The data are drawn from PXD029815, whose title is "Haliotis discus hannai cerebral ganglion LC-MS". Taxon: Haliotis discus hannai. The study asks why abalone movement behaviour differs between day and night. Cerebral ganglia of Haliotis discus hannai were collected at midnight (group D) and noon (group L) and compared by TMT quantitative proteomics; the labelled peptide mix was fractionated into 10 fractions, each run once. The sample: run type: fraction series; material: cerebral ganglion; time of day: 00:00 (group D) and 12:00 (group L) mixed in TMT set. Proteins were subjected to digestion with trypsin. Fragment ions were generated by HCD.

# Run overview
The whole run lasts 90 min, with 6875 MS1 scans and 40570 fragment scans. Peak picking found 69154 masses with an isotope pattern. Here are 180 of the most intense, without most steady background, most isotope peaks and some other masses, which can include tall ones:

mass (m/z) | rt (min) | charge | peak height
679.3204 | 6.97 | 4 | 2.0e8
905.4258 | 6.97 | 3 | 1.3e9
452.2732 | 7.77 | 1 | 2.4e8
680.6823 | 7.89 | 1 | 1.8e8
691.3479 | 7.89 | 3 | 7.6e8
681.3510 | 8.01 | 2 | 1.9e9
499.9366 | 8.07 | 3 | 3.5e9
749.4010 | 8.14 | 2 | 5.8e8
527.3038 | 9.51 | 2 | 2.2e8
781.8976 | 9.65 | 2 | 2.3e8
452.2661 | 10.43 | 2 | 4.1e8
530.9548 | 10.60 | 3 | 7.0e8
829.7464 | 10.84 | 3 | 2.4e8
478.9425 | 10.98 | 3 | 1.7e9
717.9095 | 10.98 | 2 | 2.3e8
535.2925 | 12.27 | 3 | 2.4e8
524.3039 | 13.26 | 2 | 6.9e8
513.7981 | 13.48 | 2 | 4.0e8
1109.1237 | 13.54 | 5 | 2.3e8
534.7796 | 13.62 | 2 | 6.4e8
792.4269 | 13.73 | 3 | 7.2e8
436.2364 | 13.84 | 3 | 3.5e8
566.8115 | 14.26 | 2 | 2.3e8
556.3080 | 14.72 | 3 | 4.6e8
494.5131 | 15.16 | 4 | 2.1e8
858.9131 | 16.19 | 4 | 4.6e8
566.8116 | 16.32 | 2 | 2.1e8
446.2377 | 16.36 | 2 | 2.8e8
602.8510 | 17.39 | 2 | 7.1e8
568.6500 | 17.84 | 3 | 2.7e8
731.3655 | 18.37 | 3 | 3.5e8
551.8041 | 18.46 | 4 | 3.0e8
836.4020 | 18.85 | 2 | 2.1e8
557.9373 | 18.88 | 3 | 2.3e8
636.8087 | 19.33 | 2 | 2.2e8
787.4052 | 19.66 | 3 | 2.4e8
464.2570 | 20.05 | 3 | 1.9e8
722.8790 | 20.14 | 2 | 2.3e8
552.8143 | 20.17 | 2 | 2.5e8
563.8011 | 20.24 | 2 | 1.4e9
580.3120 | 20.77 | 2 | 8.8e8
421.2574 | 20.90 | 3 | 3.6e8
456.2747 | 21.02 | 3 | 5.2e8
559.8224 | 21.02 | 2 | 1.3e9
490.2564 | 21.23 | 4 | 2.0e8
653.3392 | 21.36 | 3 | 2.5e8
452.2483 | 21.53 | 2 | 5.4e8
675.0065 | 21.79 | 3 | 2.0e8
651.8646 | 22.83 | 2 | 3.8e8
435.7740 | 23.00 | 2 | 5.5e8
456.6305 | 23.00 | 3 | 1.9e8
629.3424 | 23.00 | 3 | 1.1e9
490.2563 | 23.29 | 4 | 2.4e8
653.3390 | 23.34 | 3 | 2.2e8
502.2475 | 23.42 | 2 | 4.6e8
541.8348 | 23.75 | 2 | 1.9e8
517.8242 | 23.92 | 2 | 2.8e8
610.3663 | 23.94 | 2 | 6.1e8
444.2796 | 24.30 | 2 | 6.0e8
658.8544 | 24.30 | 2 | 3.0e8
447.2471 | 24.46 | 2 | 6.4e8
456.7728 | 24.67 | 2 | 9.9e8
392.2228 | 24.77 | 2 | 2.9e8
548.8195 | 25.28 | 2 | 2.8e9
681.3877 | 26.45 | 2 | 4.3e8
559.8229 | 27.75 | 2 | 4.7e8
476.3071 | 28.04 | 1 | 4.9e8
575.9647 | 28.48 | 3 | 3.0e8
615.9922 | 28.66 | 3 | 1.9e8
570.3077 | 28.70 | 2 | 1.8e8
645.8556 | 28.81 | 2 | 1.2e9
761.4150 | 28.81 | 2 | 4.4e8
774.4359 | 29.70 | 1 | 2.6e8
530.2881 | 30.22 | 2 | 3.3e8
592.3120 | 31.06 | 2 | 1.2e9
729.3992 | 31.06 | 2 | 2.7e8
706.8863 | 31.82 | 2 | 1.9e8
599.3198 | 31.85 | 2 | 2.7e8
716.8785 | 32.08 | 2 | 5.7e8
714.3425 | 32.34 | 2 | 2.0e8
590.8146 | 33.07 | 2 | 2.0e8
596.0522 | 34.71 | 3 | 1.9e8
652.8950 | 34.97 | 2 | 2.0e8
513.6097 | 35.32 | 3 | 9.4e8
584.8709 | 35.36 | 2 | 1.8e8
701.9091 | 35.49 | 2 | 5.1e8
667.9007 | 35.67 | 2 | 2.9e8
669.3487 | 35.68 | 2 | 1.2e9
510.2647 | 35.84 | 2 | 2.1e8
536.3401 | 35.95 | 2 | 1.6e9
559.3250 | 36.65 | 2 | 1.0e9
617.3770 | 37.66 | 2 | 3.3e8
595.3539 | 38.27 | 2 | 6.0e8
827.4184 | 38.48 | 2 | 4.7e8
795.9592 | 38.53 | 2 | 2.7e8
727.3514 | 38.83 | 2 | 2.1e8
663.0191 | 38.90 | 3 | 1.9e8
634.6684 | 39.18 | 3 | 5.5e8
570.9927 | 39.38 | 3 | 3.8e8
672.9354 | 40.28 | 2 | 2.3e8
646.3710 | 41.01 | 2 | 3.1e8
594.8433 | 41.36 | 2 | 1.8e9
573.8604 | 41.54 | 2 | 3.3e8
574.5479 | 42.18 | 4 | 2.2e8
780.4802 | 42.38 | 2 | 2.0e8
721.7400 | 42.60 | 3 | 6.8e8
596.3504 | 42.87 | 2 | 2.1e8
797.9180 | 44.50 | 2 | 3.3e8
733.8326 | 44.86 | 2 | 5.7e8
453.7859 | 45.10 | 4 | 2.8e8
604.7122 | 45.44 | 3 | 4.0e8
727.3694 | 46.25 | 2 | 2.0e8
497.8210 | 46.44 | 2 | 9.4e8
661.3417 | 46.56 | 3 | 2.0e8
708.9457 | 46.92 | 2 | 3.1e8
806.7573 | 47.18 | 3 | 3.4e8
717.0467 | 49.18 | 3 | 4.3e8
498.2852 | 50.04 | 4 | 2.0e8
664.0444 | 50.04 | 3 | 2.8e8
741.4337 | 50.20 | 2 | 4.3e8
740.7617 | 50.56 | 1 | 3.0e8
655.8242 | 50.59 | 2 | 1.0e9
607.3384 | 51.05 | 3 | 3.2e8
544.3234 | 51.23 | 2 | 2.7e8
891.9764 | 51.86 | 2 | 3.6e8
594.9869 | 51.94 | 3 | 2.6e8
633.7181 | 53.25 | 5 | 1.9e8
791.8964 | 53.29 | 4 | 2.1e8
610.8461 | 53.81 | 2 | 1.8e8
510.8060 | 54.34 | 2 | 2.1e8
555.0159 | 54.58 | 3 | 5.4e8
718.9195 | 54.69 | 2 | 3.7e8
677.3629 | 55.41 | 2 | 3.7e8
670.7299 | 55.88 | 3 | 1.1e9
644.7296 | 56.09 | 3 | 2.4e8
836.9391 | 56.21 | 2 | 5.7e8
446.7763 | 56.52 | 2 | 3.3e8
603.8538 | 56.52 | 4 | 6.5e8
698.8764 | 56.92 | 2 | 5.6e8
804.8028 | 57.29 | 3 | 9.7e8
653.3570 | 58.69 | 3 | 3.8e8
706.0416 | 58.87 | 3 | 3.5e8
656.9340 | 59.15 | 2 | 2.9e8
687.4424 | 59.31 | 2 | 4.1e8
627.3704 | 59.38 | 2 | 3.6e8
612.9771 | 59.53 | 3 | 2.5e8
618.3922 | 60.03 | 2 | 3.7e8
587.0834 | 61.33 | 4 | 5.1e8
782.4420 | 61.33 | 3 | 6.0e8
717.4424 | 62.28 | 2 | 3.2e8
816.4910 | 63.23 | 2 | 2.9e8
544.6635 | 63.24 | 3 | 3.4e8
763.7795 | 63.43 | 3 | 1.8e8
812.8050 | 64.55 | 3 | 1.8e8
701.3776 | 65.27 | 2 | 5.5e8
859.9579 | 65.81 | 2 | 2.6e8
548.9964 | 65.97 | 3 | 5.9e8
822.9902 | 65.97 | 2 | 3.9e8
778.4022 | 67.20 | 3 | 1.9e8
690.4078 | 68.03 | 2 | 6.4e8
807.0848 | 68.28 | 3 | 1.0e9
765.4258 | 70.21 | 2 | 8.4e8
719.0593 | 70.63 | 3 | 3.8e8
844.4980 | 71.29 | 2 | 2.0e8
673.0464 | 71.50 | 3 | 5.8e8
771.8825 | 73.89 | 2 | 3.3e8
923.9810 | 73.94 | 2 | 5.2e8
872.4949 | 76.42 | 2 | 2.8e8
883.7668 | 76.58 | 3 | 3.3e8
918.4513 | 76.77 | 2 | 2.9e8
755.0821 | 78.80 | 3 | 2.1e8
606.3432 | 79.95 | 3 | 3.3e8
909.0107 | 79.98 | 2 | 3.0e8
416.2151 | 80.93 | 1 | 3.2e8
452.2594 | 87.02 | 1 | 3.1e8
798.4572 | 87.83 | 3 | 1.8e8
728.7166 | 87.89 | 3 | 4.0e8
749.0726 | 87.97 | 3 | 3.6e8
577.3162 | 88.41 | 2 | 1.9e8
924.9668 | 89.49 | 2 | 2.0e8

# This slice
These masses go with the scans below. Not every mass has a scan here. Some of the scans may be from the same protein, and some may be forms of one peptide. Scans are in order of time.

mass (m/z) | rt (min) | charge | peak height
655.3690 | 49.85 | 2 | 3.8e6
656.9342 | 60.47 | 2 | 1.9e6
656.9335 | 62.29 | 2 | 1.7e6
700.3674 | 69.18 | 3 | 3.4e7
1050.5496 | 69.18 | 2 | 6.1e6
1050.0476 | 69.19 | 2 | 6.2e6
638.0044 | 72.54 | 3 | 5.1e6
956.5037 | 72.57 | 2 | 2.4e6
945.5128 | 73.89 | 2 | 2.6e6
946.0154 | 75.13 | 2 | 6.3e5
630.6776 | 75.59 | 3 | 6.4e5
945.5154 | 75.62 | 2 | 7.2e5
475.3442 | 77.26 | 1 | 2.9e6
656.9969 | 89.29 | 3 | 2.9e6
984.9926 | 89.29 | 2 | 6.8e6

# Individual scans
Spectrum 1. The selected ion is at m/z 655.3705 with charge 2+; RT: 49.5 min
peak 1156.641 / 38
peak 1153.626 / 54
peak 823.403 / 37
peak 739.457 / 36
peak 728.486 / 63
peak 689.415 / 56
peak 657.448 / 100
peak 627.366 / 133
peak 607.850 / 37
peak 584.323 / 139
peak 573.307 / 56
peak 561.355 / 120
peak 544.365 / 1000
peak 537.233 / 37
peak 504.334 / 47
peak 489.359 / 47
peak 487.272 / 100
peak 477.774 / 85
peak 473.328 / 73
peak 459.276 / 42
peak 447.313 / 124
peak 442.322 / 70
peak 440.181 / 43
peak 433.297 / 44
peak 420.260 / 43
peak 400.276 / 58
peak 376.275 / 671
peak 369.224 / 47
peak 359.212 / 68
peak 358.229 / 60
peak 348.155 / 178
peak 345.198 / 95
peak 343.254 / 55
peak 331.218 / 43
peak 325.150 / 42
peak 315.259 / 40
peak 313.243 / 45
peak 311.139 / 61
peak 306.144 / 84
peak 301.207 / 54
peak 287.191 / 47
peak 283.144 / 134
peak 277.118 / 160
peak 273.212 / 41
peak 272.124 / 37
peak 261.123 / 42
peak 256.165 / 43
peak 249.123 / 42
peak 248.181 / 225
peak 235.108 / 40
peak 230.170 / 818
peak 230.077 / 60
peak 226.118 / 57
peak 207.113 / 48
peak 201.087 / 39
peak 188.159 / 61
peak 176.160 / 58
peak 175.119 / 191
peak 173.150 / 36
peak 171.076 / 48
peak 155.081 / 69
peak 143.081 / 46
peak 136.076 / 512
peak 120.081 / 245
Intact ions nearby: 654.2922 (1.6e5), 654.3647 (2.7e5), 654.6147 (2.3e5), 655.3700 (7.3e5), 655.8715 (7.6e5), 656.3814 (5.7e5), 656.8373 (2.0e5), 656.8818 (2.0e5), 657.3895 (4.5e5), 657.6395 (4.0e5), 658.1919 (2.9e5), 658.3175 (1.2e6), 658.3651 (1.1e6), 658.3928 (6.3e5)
Candidate peptides:
#1 AAYFEALPAK(tmt): confident
Source protein: glutathione transferase (B3VDE4, Haliotis discus)
Ions assigned: 120.08 = imm F, 136.08 = imm Y, 143.08 = b2, 201.09 = internal EA, 207.11 = internal AY-CO, 230.17 = tag ion, 235.11 = internal AY, 249.12 = internal FE-CO, 277.12 = internal FE, 283.14 = internal YF-CO, 306.14 = b3, 311.14 = internal YF, 348.16 = internal FEA, 376.28 = y1, 420.26 = y6-H2O++, 440.18 = internal YFE, 447.31 = y2, 544.37 = y3, 657.45 = y4, 728.49 = y5

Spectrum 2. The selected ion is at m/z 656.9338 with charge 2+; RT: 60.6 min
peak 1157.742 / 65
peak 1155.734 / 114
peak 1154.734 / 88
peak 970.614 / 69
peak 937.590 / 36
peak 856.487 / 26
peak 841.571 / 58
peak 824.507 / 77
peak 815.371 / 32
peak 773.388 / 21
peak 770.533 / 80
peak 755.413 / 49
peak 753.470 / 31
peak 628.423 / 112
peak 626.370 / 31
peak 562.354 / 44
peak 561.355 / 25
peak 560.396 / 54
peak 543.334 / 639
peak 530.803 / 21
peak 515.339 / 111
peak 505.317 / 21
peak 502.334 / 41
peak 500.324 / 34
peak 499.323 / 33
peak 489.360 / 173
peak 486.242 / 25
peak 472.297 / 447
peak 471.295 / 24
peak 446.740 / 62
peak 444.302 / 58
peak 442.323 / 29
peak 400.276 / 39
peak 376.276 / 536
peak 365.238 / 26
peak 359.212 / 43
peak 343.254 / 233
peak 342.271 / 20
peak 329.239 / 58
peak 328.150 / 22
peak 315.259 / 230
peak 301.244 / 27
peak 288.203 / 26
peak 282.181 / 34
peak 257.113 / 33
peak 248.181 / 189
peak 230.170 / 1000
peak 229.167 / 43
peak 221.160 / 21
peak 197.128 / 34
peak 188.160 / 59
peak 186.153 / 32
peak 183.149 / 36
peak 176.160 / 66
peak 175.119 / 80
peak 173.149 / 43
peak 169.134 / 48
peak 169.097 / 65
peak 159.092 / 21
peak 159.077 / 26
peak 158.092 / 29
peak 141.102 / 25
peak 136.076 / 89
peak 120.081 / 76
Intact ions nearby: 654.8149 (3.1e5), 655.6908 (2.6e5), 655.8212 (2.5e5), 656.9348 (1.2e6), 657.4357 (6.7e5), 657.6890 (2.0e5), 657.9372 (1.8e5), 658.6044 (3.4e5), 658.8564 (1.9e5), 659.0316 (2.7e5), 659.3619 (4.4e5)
Candidate peptides:
#1 (tmt)-IEALPAIK(tmt): likely
Source protein: glutathione transferase (B3VDE4, Haliotis discus), if the peptide is right
Ions assigned: 141.10 = internal PA-CO, 169.10 = internal PA, 230.17 = tag ion, 282.18 = internal ALP, 315.26 = a1, 343.25 = b1, 376.28 = y1, 444.30 = a2, 472.30 = b2, 489.36 = y2, 515.34 = a3, 543.33 = b3, 560.40 = y3, 753.47 = b5, 770.53 = y5, 824.51 = b6, 841.57 = y6, 937.59 = b7, 970.61 = y7

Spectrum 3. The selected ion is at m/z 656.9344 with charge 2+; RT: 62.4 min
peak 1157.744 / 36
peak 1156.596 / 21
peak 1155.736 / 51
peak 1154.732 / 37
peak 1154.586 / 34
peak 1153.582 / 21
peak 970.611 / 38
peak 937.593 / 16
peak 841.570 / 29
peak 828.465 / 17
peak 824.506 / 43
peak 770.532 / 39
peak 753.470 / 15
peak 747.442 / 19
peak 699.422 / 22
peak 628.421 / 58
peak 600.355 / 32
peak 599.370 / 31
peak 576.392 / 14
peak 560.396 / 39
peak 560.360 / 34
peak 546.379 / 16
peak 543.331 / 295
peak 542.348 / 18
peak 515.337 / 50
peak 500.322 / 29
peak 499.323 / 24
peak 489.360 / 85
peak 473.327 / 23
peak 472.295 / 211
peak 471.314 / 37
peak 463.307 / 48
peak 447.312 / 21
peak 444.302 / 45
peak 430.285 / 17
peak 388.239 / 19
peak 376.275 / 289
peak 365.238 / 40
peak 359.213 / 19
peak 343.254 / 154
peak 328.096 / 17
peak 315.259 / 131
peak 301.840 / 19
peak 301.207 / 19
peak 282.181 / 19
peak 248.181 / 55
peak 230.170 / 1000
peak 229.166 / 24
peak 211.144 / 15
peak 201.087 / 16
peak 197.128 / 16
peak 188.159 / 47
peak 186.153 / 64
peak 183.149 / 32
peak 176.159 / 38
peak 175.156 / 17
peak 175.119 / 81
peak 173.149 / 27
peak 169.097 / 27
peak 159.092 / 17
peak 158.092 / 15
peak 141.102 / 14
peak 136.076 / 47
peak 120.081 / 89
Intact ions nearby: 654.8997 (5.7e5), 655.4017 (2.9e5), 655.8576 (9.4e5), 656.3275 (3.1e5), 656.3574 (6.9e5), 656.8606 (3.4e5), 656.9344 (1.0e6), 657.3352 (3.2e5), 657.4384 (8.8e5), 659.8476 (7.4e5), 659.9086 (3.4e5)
Candidate peptides:
#1 (tmt)-IEALPAIK(tmt): likely
Source protein: glutathione transferase (B3VDE4, Haliotis discus), if the peptide is right
Ions assigned: 230.17 = tag ion, 282.18 = internal ALP, 315.26 = a1, 343.25 = b1, 376.28 = y1, 444.30 = a2, 472.30 = b2, 489.36 = y2, 515.34 = a3, 543.33 = b3, 560.40 = y3, 753.47 = b5, 770.53 = y5, 824.51 = b6, 841.57 = y6, 937.59 = b7, 970.61 = y7

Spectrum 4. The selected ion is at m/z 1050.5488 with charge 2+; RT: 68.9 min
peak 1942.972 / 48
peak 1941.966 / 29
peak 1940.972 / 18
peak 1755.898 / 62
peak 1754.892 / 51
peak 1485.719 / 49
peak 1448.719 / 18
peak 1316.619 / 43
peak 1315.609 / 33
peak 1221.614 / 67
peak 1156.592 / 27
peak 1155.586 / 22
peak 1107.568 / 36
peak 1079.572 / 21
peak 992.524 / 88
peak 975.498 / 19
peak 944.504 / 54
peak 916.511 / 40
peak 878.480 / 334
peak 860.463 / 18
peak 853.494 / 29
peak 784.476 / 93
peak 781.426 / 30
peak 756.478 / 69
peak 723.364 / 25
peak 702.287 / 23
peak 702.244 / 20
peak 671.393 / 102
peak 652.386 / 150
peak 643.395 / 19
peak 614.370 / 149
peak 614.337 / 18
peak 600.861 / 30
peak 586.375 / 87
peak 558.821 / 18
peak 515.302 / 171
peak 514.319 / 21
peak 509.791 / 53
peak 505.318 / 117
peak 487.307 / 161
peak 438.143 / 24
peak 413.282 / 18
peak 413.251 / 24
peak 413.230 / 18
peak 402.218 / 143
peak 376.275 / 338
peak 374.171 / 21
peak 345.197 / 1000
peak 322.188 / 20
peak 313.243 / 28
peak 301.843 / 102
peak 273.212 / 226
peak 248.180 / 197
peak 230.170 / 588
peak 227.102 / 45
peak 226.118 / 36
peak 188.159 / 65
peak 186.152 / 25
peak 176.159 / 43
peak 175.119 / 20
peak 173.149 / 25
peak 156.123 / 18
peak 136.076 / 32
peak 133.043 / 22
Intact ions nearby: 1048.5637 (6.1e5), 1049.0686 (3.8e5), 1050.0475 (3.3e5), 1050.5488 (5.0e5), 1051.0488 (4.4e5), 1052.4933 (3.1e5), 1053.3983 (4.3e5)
Candidate peptides:
#1 (tmt)-N(deam)GIVGLC(cam)YNPEFEK(tmt) picked at isotope +1: probable
Source protein: glutathione transferase (B3VDE4, Haliotis discus)
Ions assigned: 133.04 = imm C(cam), 136.08 = imm Y, 227.10 = internal PE, 230.17 = tag ion, 345.20 = b1, 374.17 = internal PEF, 376.28 = y1, 402.22 = b2, 438.14 = internal C(cam)YN, 487.31 = a3, 505.32 = y2, 515.30 = b3, 586.38 = a4, 614.37 = b4, 643.40 = a5, 652.39 = y3, 671.39 = b5, 756.48 = a6, 781.43 = y4, 784.48 = b6, 860.46 = y5-H2O, 878.48 = y5, 916.51 = a7, 944.50 = b7, 975.50 = y6-NH3, 992.52 = y6, 1079.57 = a8, 1107.57 = b8, 1155.59 = y7, 1156.59 = y7 iso1, 1221.61 = b9, 1315.61 = y8, 1316.62 = y8 iso1, 1485.72 = y10, 1754.89 = y13, 1755.90 = y13 iso1

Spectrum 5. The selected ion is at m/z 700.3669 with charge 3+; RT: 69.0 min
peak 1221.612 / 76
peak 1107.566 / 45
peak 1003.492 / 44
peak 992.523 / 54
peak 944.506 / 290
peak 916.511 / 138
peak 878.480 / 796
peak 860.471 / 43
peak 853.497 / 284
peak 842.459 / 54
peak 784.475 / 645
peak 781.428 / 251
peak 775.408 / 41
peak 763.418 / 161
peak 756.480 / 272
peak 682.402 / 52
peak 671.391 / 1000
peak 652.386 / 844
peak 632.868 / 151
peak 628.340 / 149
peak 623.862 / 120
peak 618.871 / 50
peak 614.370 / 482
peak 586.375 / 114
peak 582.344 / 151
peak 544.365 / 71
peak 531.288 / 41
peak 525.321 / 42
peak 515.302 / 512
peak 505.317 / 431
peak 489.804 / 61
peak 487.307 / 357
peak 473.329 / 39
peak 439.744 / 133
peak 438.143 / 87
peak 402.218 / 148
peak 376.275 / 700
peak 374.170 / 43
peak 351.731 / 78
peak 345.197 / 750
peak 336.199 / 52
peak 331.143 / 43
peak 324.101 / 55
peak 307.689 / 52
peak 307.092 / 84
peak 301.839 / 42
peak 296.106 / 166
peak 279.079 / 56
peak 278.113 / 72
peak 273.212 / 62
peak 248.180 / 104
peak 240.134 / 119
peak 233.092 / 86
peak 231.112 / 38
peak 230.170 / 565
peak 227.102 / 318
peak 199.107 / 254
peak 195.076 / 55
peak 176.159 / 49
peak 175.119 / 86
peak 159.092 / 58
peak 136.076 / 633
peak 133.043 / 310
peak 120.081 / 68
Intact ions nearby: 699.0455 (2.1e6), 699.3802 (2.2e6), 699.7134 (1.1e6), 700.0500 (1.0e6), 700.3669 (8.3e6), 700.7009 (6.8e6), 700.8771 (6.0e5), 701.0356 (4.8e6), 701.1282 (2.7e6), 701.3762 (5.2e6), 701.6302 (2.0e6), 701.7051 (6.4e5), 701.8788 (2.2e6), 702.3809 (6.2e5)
Candidate peptides:
#1 (tmt)-N(deam)GIVGLC(cam)YNPEFEK(tmt): confident
Source protein: glutathione transferase (B3VDE4, Haliotis discus)
Ions assigned: 120.08 = imm F, 133.04 = imm C(cam), 136.08 = imm Y, 199.11 = internal PE-CO, 227.10 = internal PE, 230.17 = tag ion, 278.11 = internal YN, 296.11 = internal C(cam)Y-CO, 324.10 = internal C(cam)Y, 331.14 = internal GLC(cam), 345.20 = b1, 374.17 = internal PEF, 376.28 = y1, 402.22 = b2, 438.14 = internal C(cam)YN, 439.74 = y5++, 487.31 = a3, 505.32 = y2, 515.30 = b3, 586.38 = a4, 614.37 = b4, 652.39 = y3, 671.39 = b5, 756.48 = a6, 763.42 = y4-H2O, 781.43 = y4, 784.48 = b6, 860.47 = y5-H2O, 878.48 = y5, 916.51 = a7, 944.51 = b7, 992.52 = y6, 1107.57 = b8, 1221.61 = b9

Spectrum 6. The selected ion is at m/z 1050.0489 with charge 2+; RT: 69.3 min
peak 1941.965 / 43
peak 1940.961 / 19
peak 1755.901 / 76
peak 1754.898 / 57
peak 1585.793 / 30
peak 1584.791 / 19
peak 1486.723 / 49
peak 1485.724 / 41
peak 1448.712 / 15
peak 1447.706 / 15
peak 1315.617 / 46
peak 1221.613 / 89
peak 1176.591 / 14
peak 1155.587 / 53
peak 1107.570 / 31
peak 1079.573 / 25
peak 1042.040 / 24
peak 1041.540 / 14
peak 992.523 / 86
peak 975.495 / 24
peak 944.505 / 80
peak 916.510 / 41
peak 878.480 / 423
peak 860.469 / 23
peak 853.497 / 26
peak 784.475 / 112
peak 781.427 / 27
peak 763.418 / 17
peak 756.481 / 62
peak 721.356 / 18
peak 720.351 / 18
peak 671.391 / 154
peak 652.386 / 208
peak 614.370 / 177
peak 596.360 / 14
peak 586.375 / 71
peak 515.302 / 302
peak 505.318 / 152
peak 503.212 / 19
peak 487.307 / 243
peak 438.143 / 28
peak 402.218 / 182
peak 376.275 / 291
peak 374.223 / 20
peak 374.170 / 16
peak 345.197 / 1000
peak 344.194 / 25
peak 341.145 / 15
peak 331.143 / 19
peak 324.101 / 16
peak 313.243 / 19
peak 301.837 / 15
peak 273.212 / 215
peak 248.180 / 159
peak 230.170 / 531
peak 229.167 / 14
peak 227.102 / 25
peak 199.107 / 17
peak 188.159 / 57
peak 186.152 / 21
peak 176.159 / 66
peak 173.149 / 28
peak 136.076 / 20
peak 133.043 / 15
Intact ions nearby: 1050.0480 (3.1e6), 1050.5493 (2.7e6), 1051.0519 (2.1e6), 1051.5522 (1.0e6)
The same neutral mass as scan 5, at another charge and at about the same time. Recurring here: that scan's b8, b9, y1, y2, y3, y4, y5 and y6.
Candidate peptides:
#1 (tmt)-N(deam)GIVGLC(cam)YNPEFEK(tmt): confident
Source protein: glutathione transferase (B3VDE4, Haliotis discus)
Ions assigned: 133.04 = imm C(cam), 136.08 = imm Y, 199.11 = internal PE-CO, 227.10 = internal PE, 230.17 = tag ion, 324.10 = internal C(cam)Y, 331.14 = internal GLC(cam), 341.15 = internal NPE, 345.20 = b1, 374.17 = internal PEF, 374.22 = a2, 376.28 = y1, 402.22 = b2, 438.14 = internal C(cam)YN, 487.31 = a3, 503.21 = internal PEFE, 505.32 = y2, 515.30 = b3, 586.38 = a4, 596.36 = b4-H2O, 614.37 = b4, 652.39 = y3, 671.39 = b5, 756.48 = a6, 763.42 = y4-H2O, 781.43 = y4, 784.48 = b6, 860.47 = y5-H2O, 878.48 = y5, 916.51 = a7, 944.51 = b7, 975.50 = y6-NH3, 992.52 = y6, 1041.54 = precursor-NH3++, 1042.04 = precursor-NH3++ iso1, 1079.57 = a8, 1107.57 = b8, 1155.59 = y7, 1221.61 = b9, 1315.62 = y8, 1447.71 = b11, 1448.71 = b11 iso1, 1485.72 = y10, 1486.72 = y10 iso1, 1584.79 = y11, 1585.79 = y11 iso1, 1754.90 = y13, 1755.90 = y13 iso1

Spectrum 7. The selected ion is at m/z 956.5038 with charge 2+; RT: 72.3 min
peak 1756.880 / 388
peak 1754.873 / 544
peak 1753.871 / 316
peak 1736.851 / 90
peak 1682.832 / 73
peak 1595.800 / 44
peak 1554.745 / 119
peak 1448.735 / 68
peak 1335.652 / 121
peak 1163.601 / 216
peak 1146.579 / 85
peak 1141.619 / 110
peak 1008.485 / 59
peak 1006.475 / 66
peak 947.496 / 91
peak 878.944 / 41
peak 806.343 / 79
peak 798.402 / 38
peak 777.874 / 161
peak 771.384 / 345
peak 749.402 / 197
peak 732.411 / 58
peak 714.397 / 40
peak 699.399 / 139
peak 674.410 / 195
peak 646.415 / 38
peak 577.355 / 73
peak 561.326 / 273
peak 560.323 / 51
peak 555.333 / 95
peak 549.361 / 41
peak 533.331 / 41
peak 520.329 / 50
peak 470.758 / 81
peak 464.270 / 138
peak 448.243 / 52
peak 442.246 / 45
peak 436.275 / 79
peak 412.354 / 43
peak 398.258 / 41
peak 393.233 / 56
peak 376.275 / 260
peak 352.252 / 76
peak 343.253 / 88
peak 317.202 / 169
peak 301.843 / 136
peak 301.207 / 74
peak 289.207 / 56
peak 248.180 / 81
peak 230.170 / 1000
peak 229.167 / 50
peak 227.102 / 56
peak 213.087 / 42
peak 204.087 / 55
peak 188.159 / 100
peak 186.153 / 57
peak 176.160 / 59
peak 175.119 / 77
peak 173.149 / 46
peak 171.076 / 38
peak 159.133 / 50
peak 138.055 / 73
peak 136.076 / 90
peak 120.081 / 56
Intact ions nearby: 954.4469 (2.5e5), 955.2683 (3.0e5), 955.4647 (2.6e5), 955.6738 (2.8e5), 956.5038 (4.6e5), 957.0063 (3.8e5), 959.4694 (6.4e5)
Candidate peptides:
#1 (tmt)-SFLGDQQFFAGSK(tmt) with a sodium ion in place of a proton (+21.982 Da) (unlocalised): probable
Source protein: glutathione transferase (B3VDE4, Haliotis discus)
Ions assigned: 120.08 = imm F, 230.17 = tag ion, 289.21 = a1, 317.20 = b1, 376.28 = y1, 436.28 = a2, 464.27 = b2, 520.33 = y3, 549.36 = a3, 577.36 = b3, 771.38 = b5, 798.40 = y12++, 947.50 = precursor-H2O++, 1141.62 = y8, 1335.65 = y10, 1448.74 = y11, 1595.80 = y12

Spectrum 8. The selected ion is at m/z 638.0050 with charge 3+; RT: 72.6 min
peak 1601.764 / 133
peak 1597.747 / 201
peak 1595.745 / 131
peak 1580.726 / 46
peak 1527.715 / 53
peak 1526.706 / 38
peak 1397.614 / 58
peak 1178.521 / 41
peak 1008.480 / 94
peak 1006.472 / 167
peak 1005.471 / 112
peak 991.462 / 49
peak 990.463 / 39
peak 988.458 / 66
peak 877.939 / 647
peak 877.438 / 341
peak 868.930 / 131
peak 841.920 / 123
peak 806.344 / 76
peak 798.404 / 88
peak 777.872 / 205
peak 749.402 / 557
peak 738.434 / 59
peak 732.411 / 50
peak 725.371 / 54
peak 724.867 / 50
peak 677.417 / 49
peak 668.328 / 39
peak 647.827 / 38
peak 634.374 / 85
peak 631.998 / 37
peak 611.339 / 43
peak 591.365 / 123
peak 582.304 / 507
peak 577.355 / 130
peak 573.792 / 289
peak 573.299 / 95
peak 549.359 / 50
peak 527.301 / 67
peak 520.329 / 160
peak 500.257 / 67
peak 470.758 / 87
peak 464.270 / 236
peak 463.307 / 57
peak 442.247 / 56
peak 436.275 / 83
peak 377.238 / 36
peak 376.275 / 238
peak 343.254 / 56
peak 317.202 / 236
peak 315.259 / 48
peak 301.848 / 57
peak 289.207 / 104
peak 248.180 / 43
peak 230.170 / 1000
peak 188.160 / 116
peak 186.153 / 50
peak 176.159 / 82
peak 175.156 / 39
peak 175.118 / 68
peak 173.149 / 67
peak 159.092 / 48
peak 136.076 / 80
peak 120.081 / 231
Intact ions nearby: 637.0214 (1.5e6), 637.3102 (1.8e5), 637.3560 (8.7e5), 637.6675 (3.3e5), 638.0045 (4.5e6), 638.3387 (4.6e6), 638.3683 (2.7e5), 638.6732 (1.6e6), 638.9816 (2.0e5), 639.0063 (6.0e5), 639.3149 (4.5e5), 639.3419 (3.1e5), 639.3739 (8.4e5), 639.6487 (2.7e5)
Same neutral mass and time as scan 7, whose b2, b3, y3 and y12++ are here too. So this is probably the same peptide, though this scan can't settle it alone.
Candidate peptides: no confident match

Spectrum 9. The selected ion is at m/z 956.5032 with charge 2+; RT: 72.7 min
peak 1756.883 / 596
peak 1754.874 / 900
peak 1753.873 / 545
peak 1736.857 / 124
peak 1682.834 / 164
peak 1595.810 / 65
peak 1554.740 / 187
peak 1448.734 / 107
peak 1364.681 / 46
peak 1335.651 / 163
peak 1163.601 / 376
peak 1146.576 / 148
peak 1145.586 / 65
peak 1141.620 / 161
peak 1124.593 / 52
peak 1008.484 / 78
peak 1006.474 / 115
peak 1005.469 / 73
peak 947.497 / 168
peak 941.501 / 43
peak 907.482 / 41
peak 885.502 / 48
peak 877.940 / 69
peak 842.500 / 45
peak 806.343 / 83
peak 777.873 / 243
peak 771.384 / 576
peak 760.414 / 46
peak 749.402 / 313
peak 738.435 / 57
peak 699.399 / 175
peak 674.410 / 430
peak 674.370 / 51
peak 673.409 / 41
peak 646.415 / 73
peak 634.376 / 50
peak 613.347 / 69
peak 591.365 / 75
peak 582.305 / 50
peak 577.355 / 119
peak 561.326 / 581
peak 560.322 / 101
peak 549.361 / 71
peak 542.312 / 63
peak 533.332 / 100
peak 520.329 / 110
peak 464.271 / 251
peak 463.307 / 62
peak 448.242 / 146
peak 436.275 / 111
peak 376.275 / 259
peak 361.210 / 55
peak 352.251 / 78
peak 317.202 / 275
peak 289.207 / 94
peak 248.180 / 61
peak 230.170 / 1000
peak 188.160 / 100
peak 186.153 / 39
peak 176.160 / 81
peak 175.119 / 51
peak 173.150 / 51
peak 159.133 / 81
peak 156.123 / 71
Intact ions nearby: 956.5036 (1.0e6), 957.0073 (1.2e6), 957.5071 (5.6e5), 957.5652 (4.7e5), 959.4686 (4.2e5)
Same precursor as scan 7 and at about the same time. The peaks in common include that scan's b3, b5, y1, y3, y8, y10, y11 and y12.
Candidate peptides:
#1 (tmt)-SFLGDQQFFAGSK(tmt) plus a sodium ion in place of a proton (+21.982 Da), site not determined: probable
Source protein: glutathione transferase (B3VDE4, Haliotis discus)
Ions assigned: 230.17 = tag ion, 289.21 = a1, 317.20 = b1, 376.28 = y1, 436.28 = a2, 463.31 = y2, 464.27 = b2, 520.33 = y3, 549.36 = a3, 577.36 = b3, 591.37 = y4, 634.38 = b4, 738.44 = y5, 771.38 = b5, 885.50 = y6, 947.50 = precursor-H2O++, 1124.59 = y8-NH3, 1141.62 = y8, 1335.65 = y10, 1448.73 = y11, 1595.81 = y12

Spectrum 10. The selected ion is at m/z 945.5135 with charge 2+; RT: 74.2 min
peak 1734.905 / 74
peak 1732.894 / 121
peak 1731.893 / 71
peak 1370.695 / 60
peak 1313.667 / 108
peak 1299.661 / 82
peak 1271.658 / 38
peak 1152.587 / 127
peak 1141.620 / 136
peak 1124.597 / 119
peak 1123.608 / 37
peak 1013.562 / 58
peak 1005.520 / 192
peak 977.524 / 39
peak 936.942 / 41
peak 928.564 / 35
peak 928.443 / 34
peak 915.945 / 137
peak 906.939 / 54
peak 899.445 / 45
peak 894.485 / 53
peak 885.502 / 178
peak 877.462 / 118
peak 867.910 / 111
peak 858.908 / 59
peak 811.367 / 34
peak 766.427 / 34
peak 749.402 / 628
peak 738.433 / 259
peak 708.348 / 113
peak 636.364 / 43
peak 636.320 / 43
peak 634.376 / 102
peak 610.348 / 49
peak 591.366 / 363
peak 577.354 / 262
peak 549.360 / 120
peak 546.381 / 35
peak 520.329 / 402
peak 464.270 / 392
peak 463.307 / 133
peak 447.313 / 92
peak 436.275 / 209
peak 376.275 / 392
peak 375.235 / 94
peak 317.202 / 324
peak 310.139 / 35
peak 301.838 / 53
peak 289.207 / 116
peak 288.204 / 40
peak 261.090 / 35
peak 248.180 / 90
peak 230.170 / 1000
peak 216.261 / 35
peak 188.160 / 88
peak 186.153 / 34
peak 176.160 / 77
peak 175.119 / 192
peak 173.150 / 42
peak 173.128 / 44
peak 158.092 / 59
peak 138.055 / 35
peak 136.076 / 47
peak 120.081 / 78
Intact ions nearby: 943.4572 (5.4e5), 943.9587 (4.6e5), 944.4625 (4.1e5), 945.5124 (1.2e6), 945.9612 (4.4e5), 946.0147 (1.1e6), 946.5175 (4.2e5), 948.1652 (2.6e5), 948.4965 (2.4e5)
Relative to scan 9, the neutral mass is about 21.98 Da lighter. Recurring here: scan 9's b4, y1, y2, y3, y4, y5, y6 and y8. Shifted by that mass: that scan's b5 to 749.40, y10 to 1313.67.
Candidate peptides:
#1 (tmt)-SFLGDQQFFAGSK(tmt): confident
Source protein: glutathione transferase (B3VDE4, Haliotis discus)
Ions assigned: 120.08 = imm F, 230.17 = tag ion, 289.21 = a1, 317.20 = b1, 376.28 = y1, 436.28 = a2, 463.31 = y2, 464.27 = b2, 520.33 = y3, 549.36 = a3, 577.35 = b3, 591.37 = y4, 634.38 = b4, 738.43 = y5, 749.40 = b5, 877.46 = b6, 885.50 = y6, 977.52 = a7, 1005.52 = b7, 1013.56 = y7, 1123.61 = y8-H2O, 1124.60 = y8-NH3, 1141.62 = y8, 1152.59 = b8, 1271.66 = a9, 1299.66 = b9, 1313.67 = y10, 1370.70 = b10

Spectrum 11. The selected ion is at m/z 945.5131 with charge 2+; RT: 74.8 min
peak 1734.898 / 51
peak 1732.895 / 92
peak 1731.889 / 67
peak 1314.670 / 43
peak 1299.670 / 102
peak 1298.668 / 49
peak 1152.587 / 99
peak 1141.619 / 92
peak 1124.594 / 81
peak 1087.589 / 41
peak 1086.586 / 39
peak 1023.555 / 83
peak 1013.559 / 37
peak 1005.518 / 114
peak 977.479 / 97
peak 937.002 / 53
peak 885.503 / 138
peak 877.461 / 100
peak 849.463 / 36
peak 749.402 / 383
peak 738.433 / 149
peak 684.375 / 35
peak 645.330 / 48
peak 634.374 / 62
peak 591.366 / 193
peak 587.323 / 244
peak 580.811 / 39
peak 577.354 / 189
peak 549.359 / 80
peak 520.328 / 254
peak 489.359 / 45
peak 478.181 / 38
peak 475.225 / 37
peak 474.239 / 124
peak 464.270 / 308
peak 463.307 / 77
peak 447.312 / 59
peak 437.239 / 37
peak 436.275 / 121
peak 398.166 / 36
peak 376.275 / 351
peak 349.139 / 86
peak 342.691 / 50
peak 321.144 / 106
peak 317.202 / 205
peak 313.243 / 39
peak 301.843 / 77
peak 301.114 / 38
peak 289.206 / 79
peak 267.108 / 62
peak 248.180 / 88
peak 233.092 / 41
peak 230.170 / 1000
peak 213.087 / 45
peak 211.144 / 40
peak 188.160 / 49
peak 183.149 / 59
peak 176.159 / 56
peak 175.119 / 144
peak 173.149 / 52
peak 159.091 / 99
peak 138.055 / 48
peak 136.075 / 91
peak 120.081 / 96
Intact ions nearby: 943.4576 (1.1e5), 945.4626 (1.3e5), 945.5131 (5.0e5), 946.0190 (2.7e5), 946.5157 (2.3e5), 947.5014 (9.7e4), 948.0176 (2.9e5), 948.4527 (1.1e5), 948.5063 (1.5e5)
Same precursor as scan 10. Shared peaks include that scan's y1, y2, y3, y4, y5, y6, y7 and y8.
Candidate peptides:
#1 (tmt)-SFLGDQQFFAGSK(tmt): confident
Source protein: glutathione transferase (B3VDE4, Haliotis discus)
Ions assigned: 120.08 = imm F, 230.17 = tag ion, 289.21 = a1, 301.11 = internal GDQ, 317.20 = b1, 376.28 = y1, 436.28 = a2, 463.31 = y2, 464.27 = b2, 520.33 = y3, 549.36 = a3, 577.35 = b3, 591.37 = y4, 634.37 = b4, 738.43 = y5, 749.40 = b5, 849.46 = a6, 877.46 = b6, 885.50 = y6, 937.00 = precursor-NH3++, 1005.52 = b7, 1013.56 = y7, 1124.59 = y8-NH3, 1141.62 = y8, 1152.59 = b8

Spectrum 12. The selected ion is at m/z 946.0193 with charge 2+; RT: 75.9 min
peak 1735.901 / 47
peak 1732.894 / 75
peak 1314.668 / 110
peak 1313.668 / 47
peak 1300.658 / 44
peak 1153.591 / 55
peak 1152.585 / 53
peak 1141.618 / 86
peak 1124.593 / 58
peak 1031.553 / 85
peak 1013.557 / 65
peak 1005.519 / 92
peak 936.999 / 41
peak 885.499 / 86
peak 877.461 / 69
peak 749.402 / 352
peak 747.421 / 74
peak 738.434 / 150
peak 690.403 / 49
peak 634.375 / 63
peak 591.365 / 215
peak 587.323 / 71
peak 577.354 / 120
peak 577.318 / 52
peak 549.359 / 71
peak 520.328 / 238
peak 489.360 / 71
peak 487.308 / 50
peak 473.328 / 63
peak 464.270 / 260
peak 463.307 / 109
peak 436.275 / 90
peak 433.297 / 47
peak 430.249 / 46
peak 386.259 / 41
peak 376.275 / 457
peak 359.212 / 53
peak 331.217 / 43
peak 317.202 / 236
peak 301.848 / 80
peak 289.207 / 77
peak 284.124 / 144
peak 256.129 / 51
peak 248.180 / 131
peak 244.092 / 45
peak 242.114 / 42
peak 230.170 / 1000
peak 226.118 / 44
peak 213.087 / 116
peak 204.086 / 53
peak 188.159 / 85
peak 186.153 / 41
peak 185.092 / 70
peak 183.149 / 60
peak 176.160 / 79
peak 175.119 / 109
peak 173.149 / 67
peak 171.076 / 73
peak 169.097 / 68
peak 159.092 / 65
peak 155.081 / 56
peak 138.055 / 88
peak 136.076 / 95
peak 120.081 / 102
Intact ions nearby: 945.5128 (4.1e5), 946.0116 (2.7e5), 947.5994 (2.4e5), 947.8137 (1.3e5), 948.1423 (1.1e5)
Candidate peptides:
#1 (tmt)-SFLGDQQFFAGSK(tmt) picked at isotope +1: probable
Source protein: glutathione transferase (B3VDE4, Haliotis discus)
Ions assigned: 120.08 = imm F, 230.17 = tag ion, 244.09 = internal DQ, 289.21 = a1, 317.20 = b1, 376.28 = y1, 436.28 = a2, 463.31 = y2, 464.27 = b2, 520.33 = y3, 549.36 = a3, 577.35 = b3, 591.37 = y4, 634.38 = b4, 738.43 = y5, 749.40 = b5, 877.46 = b6, 885.50 = y6, 937.00 = precursor-NH3++, 1005.52 = b7, 1013.56 = y7, 1124.59 = y8-NH3, 1141.62 = y8, 1152.59 = b8, 1153.59 = b8 iso1, 1313.67 = y10, 1314.67 = y10 iso1

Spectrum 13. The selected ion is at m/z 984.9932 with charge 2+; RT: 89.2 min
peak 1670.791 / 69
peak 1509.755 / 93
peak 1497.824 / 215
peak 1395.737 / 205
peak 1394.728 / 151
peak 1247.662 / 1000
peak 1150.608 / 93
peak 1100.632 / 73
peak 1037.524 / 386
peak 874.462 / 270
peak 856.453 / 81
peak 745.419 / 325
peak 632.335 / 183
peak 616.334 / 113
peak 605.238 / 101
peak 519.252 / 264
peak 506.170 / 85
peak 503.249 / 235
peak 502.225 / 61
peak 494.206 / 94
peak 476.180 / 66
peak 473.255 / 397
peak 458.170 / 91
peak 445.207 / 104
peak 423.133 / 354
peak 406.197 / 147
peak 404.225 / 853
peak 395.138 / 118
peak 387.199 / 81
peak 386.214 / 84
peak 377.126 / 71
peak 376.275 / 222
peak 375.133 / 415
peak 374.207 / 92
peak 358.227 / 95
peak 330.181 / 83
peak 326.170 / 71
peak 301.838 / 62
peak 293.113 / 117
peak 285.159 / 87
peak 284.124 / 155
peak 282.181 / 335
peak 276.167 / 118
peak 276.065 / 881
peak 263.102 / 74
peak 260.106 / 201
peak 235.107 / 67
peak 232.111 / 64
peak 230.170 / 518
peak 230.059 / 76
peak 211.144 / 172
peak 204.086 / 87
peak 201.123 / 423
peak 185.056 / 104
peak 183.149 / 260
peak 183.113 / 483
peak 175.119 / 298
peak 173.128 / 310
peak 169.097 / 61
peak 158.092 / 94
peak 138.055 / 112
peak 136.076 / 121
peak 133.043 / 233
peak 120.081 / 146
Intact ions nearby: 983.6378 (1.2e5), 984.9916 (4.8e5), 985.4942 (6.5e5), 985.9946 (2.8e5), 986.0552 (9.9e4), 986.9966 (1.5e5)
Candidate peptides:
#1 VTVC(cam)DFPIYELLDQTR: confident
Source protein: glutathione transferase (B3VDE4, Haliotis discus)
Ions assigned: 120.08 = imm F, 133.04 = imm C(cam), 136.08 = imm Y, 158.09 = y1-NH3, 173.13 = a2, 175.12 = y1, 183.11 = b2-H2O, 183.15 = internal PI-CO, 201.12 = b2, 211.14 = internal PI, 232.11 = internal VC(cam)-CO, 235.11 = internal DF-CO, 260.11 = internal VC(cam), 263.10 = internal DF, 276.07 = internal C(cam)D, 276.17 = y2, 282.18 = b3-H2O, 293.11 = internal YE, 374.21 = internal PIY, 375.13 = internal VC(cam)D, 386.21 = y3-H2O, 387.20 = y3-NH3, 404.23 = y3, 406.20 = internal IYE, 423.13 = internal C(cam)DF, 476.18 = internal TVC(cam)D, 502.23 = y4-NH3, 503.25 = internal PIYE, 519.25 = y4, 616.33 = internal PIYEL, 632.34 = y5, 745.42 = y6, 856.45 = y7-H2O, 874.46 = y7, 1037.52 = y8, 1150.61 = y9, 1247.66 = y10, 1394.73 = y11, 1395.74 = y11 iso1, 1509.76 = y12

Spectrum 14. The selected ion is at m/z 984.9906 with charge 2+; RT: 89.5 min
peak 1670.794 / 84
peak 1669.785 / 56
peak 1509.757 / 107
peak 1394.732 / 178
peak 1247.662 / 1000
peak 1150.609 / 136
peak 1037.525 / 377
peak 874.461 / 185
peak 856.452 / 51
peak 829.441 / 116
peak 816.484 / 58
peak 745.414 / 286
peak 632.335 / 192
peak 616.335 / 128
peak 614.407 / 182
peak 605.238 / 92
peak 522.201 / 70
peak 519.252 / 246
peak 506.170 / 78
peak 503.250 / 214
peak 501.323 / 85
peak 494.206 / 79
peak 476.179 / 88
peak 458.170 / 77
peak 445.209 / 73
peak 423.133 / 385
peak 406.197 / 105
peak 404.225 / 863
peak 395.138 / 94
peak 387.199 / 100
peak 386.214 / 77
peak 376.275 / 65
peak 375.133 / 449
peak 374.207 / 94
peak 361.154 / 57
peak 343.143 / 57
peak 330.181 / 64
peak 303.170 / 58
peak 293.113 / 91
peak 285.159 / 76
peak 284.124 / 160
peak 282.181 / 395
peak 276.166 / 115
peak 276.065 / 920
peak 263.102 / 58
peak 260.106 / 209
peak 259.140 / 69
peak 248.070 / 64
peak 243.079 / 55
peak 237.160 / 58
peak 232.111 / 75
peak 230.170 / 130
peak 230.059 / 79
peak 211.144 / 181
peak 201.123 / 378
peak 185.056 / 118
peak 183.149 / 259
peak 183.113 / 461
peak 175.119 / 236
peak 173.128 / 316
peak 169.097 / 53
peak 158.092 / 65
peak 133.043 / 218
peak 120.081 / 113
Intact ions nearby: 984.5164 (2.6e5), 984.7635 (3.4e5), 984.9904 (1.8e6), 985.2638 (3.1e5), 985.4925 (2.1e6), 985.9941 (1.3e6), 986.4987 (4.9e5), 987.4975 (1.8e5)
The same precursor as scan 13 and at about the same time. The peaks in common include scan 13's y5, y6, y7, y8, y9, y10, y11 and y12.
Candidate peptides:
#1 VTVC(cam)DFPIYELLDQTR: confident
Source protein: glutathione transferase (B3VDE4, Haliotis discus)
Ions assigned: 120.08 = imm F, 133.04 = imm C(cam), 158.09 = y1-NH3, 173.13 = a2, 175.12 = y1, 183.11 = b2-H2O, 183.15 = internal PI-CO, 201.12 = b2, 211.14 = internal PI, 232.11 = internal VC(cam)-CO, 248.07 = internal C(cam)D-CO, 259.14 = y2-NH3, 260.11 = internal VC(cam), 263.10 = internal DF, 276.07 = internal C(cam)D, 276.17 = y2, 282.18 = b3-H2O, 293.11 = internal YE, 343.14 = internal TVC(cam)-H2O, 361.15 = internal TVC(cam), 374.21 = internal PIY, 375.13 = internal VC(cam)D, 386.21 = y3-H2O, 387.20 = y3-NH3, 404.23 = y3, 406.20 = internal IYE, 423.13 = internal C(cam)DF, 476.18 = internal TVC(cam)D, 503.25 = internal PIYE, 519.25 = y4, 522.20 = internal VC(cam)DF, 616.34 = internal PIYEL, 632.34 = y5, 745.41 = y6, 856.45 = y7-H2O, 874.46 = y7, 1037.53 = y8, 1150.61 = y9, 1247.66 = y10, 1394.73 = y11, 1509.76 = y12, 1669.79 = y13, 1670.79 = y13 iso1

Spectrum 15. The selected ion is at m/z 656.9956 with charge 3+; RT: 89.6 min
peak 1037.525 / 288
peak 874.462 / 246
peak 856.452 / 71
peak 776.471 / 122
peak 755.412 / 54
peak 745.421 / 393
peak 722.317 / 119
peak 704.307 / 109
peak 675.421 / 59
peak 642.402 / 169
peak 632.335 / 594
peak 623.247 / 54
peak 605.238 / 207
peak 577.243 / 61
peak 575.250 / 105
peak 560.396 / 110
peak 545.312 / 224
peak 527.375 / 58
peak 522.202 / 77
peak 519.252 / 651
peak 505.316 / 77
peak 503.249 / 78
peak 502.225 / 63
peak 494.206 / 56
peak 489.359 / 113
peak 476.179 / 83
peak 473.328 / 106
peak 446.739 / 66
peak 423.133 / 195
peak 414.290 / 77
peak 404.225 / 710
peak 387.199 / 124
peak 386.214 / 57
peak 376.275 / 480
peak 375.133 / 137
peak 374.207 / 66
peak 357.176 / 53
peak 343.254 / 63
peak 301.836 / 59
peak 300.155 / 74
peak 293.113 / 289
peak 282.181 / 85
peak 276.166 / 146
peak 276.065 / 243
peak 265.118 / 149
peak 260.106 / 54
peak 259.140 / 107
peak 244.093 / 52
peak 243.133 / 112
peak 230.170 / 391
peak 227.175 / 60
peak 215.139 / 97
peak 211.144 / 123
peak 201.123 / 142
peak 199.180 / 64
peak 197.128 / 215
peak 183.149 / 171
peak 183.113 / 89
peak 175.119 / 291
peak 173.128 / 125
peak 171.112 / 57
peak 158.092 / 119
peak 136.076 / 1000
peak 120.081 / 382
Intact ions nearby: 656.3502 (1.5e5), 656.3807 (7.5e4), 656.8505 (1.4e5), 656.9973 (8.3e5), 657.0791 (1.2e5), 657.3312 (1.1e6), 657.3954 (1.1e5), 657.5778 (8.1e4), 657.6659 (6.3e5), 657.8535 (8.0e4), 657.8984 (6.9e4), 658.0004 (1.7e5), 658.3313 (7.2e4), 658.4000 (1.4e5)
The same neutral mass as scan 14, in a different charge state and at about the same time. Recurring here: that scan's y1, y2, y3, y4, y5, y6, y7 and y8.
Candidate peptides:
#1 VTVC(cam)DFPIYELLDQTR: confident
Source protein: glutathione transferase (B3VDE4, Haliotis discus)
Ions assigned: 120.08 = imm F, 136.08 = imm Y, 158.09 = y1-NH3, 173.13 = a2, 175.12 = y1, 183.11 = b2-H2O, 183.15 = internal PI-CO, 199.18 = internal LL-CO, 201.12 = b2, 211.14 = internal PI, 215.14 = internal EL-CO, 227.18 = internal LL, 243.13 = internal EL, 244.09 = internal DQ, 259.14 = y2-NH3, 260.11 = internal VC(cam), 265.12 = internal YE-CO, 276.07 = internal C(cam)D, 276.17 = y2, 282.18 = b3-H2O, 293.11 = internal YE, 357.18 = internal LDQ, 374.21 = internal PIY, 375.13 = internal VC(cam)D, 386.21 = y3-H2O, 387.20 = y3-NH3, 404.23 = y3, 423.13 = internal C(cam)DF, 476.18 = internal TVC(cam)D, 502.23 = y4-NH3, 503.25 = internal PIYE, 519.25 = y4, 522.20 = internal VC(cam)DF, 575.25 = b5, 632.34 = y5, 704.31 = b6-H2O, 722.32 = b6, 745.42 = y6, 856.45 = y7-H2O, 874.46 = y7, 1037.53 = y8

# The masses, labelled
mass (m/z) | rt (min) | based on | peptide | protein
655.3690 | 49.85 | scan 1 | AAYFEALPAK(tmt) | glutathione transferase (B3VDE4)
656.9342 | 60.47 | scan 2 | (tmt)-IEALPAIK(tmt) (uncertain) | glutathione transferase (B3VDE4), if the peptide is right
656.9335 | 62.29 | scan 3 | (tmt)-IEALPAIK(tmt) (uncertain) | glutathione transferase (B3VDE4), if the peptide is right
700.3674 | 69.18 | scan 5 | (tmt)-N(deam)GIVGLC(cam)YNPEFEK(tmt) | glutathione transferase (B3VDE4)
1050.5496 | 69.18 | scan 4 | (tmt)-N(deam)GIVGLC(cam)YNPEFEK(tmt) picked at isotope +1 | glutathione transferase (B3VDE4)
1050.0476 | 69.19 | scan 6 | (tmt)-N(deam)GIVGLC(cam)YNPEFEK(tmt) | glutathione transferase (B3VDE4)
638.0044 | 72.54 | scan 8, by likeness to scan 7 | (tmt)-SFLGDQQFFAGSK(tmt) with a sodium ion in place of a proton (+21.982 Da) (unlocalised) | glutathione transferase (B3VDE4)
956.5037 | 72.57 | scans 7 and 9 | (tmt)-SFLGDQQFFAGSK(tmt) plus a sodium ion in place of a proton (+21.982 Da), site not determined | glutathione transferase (B3VDE4)
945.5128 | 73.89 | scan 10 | (tmt)-SFLGDQQFFAGSK(tmt) | glutathione transferase (B3VDE4)
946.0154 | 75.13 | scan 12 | (tmt)-SFLGDQQFFAGSK(tmt) picked at isotope +1 | glutathione transferase (B3VDE4)
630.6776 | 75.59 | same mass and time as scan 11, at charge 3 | (tmt)-SFLGDQQFFAGSK(tmt) | glutathione transferase (B3VDE4)
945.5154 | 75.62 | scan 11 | (tmt)-SFLGDQQFFAGSK(tmt) | glutathione transferase (B3VDE4)
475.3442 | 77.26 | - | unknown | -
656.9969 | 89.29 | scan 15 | VTVC(cam)DFPIYELLDQTR | glutathione transferase (B3VDE4)
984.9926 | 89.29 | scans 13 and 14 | VTVC(cam)DFPIYELLDQTR | glutathione transferase (B3VDE4)

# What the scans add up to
- Scans 1, 4, 5, 6, 7, 9, 10, 11, 12, 13, 14 and 15: 4 peptides of glutathione transferase (B3VDE4, Haliotis discus). These scans cover residues 108-121, 124-133 and 139-167 of its 215 residues. Scans 2 and 3 may belong here too.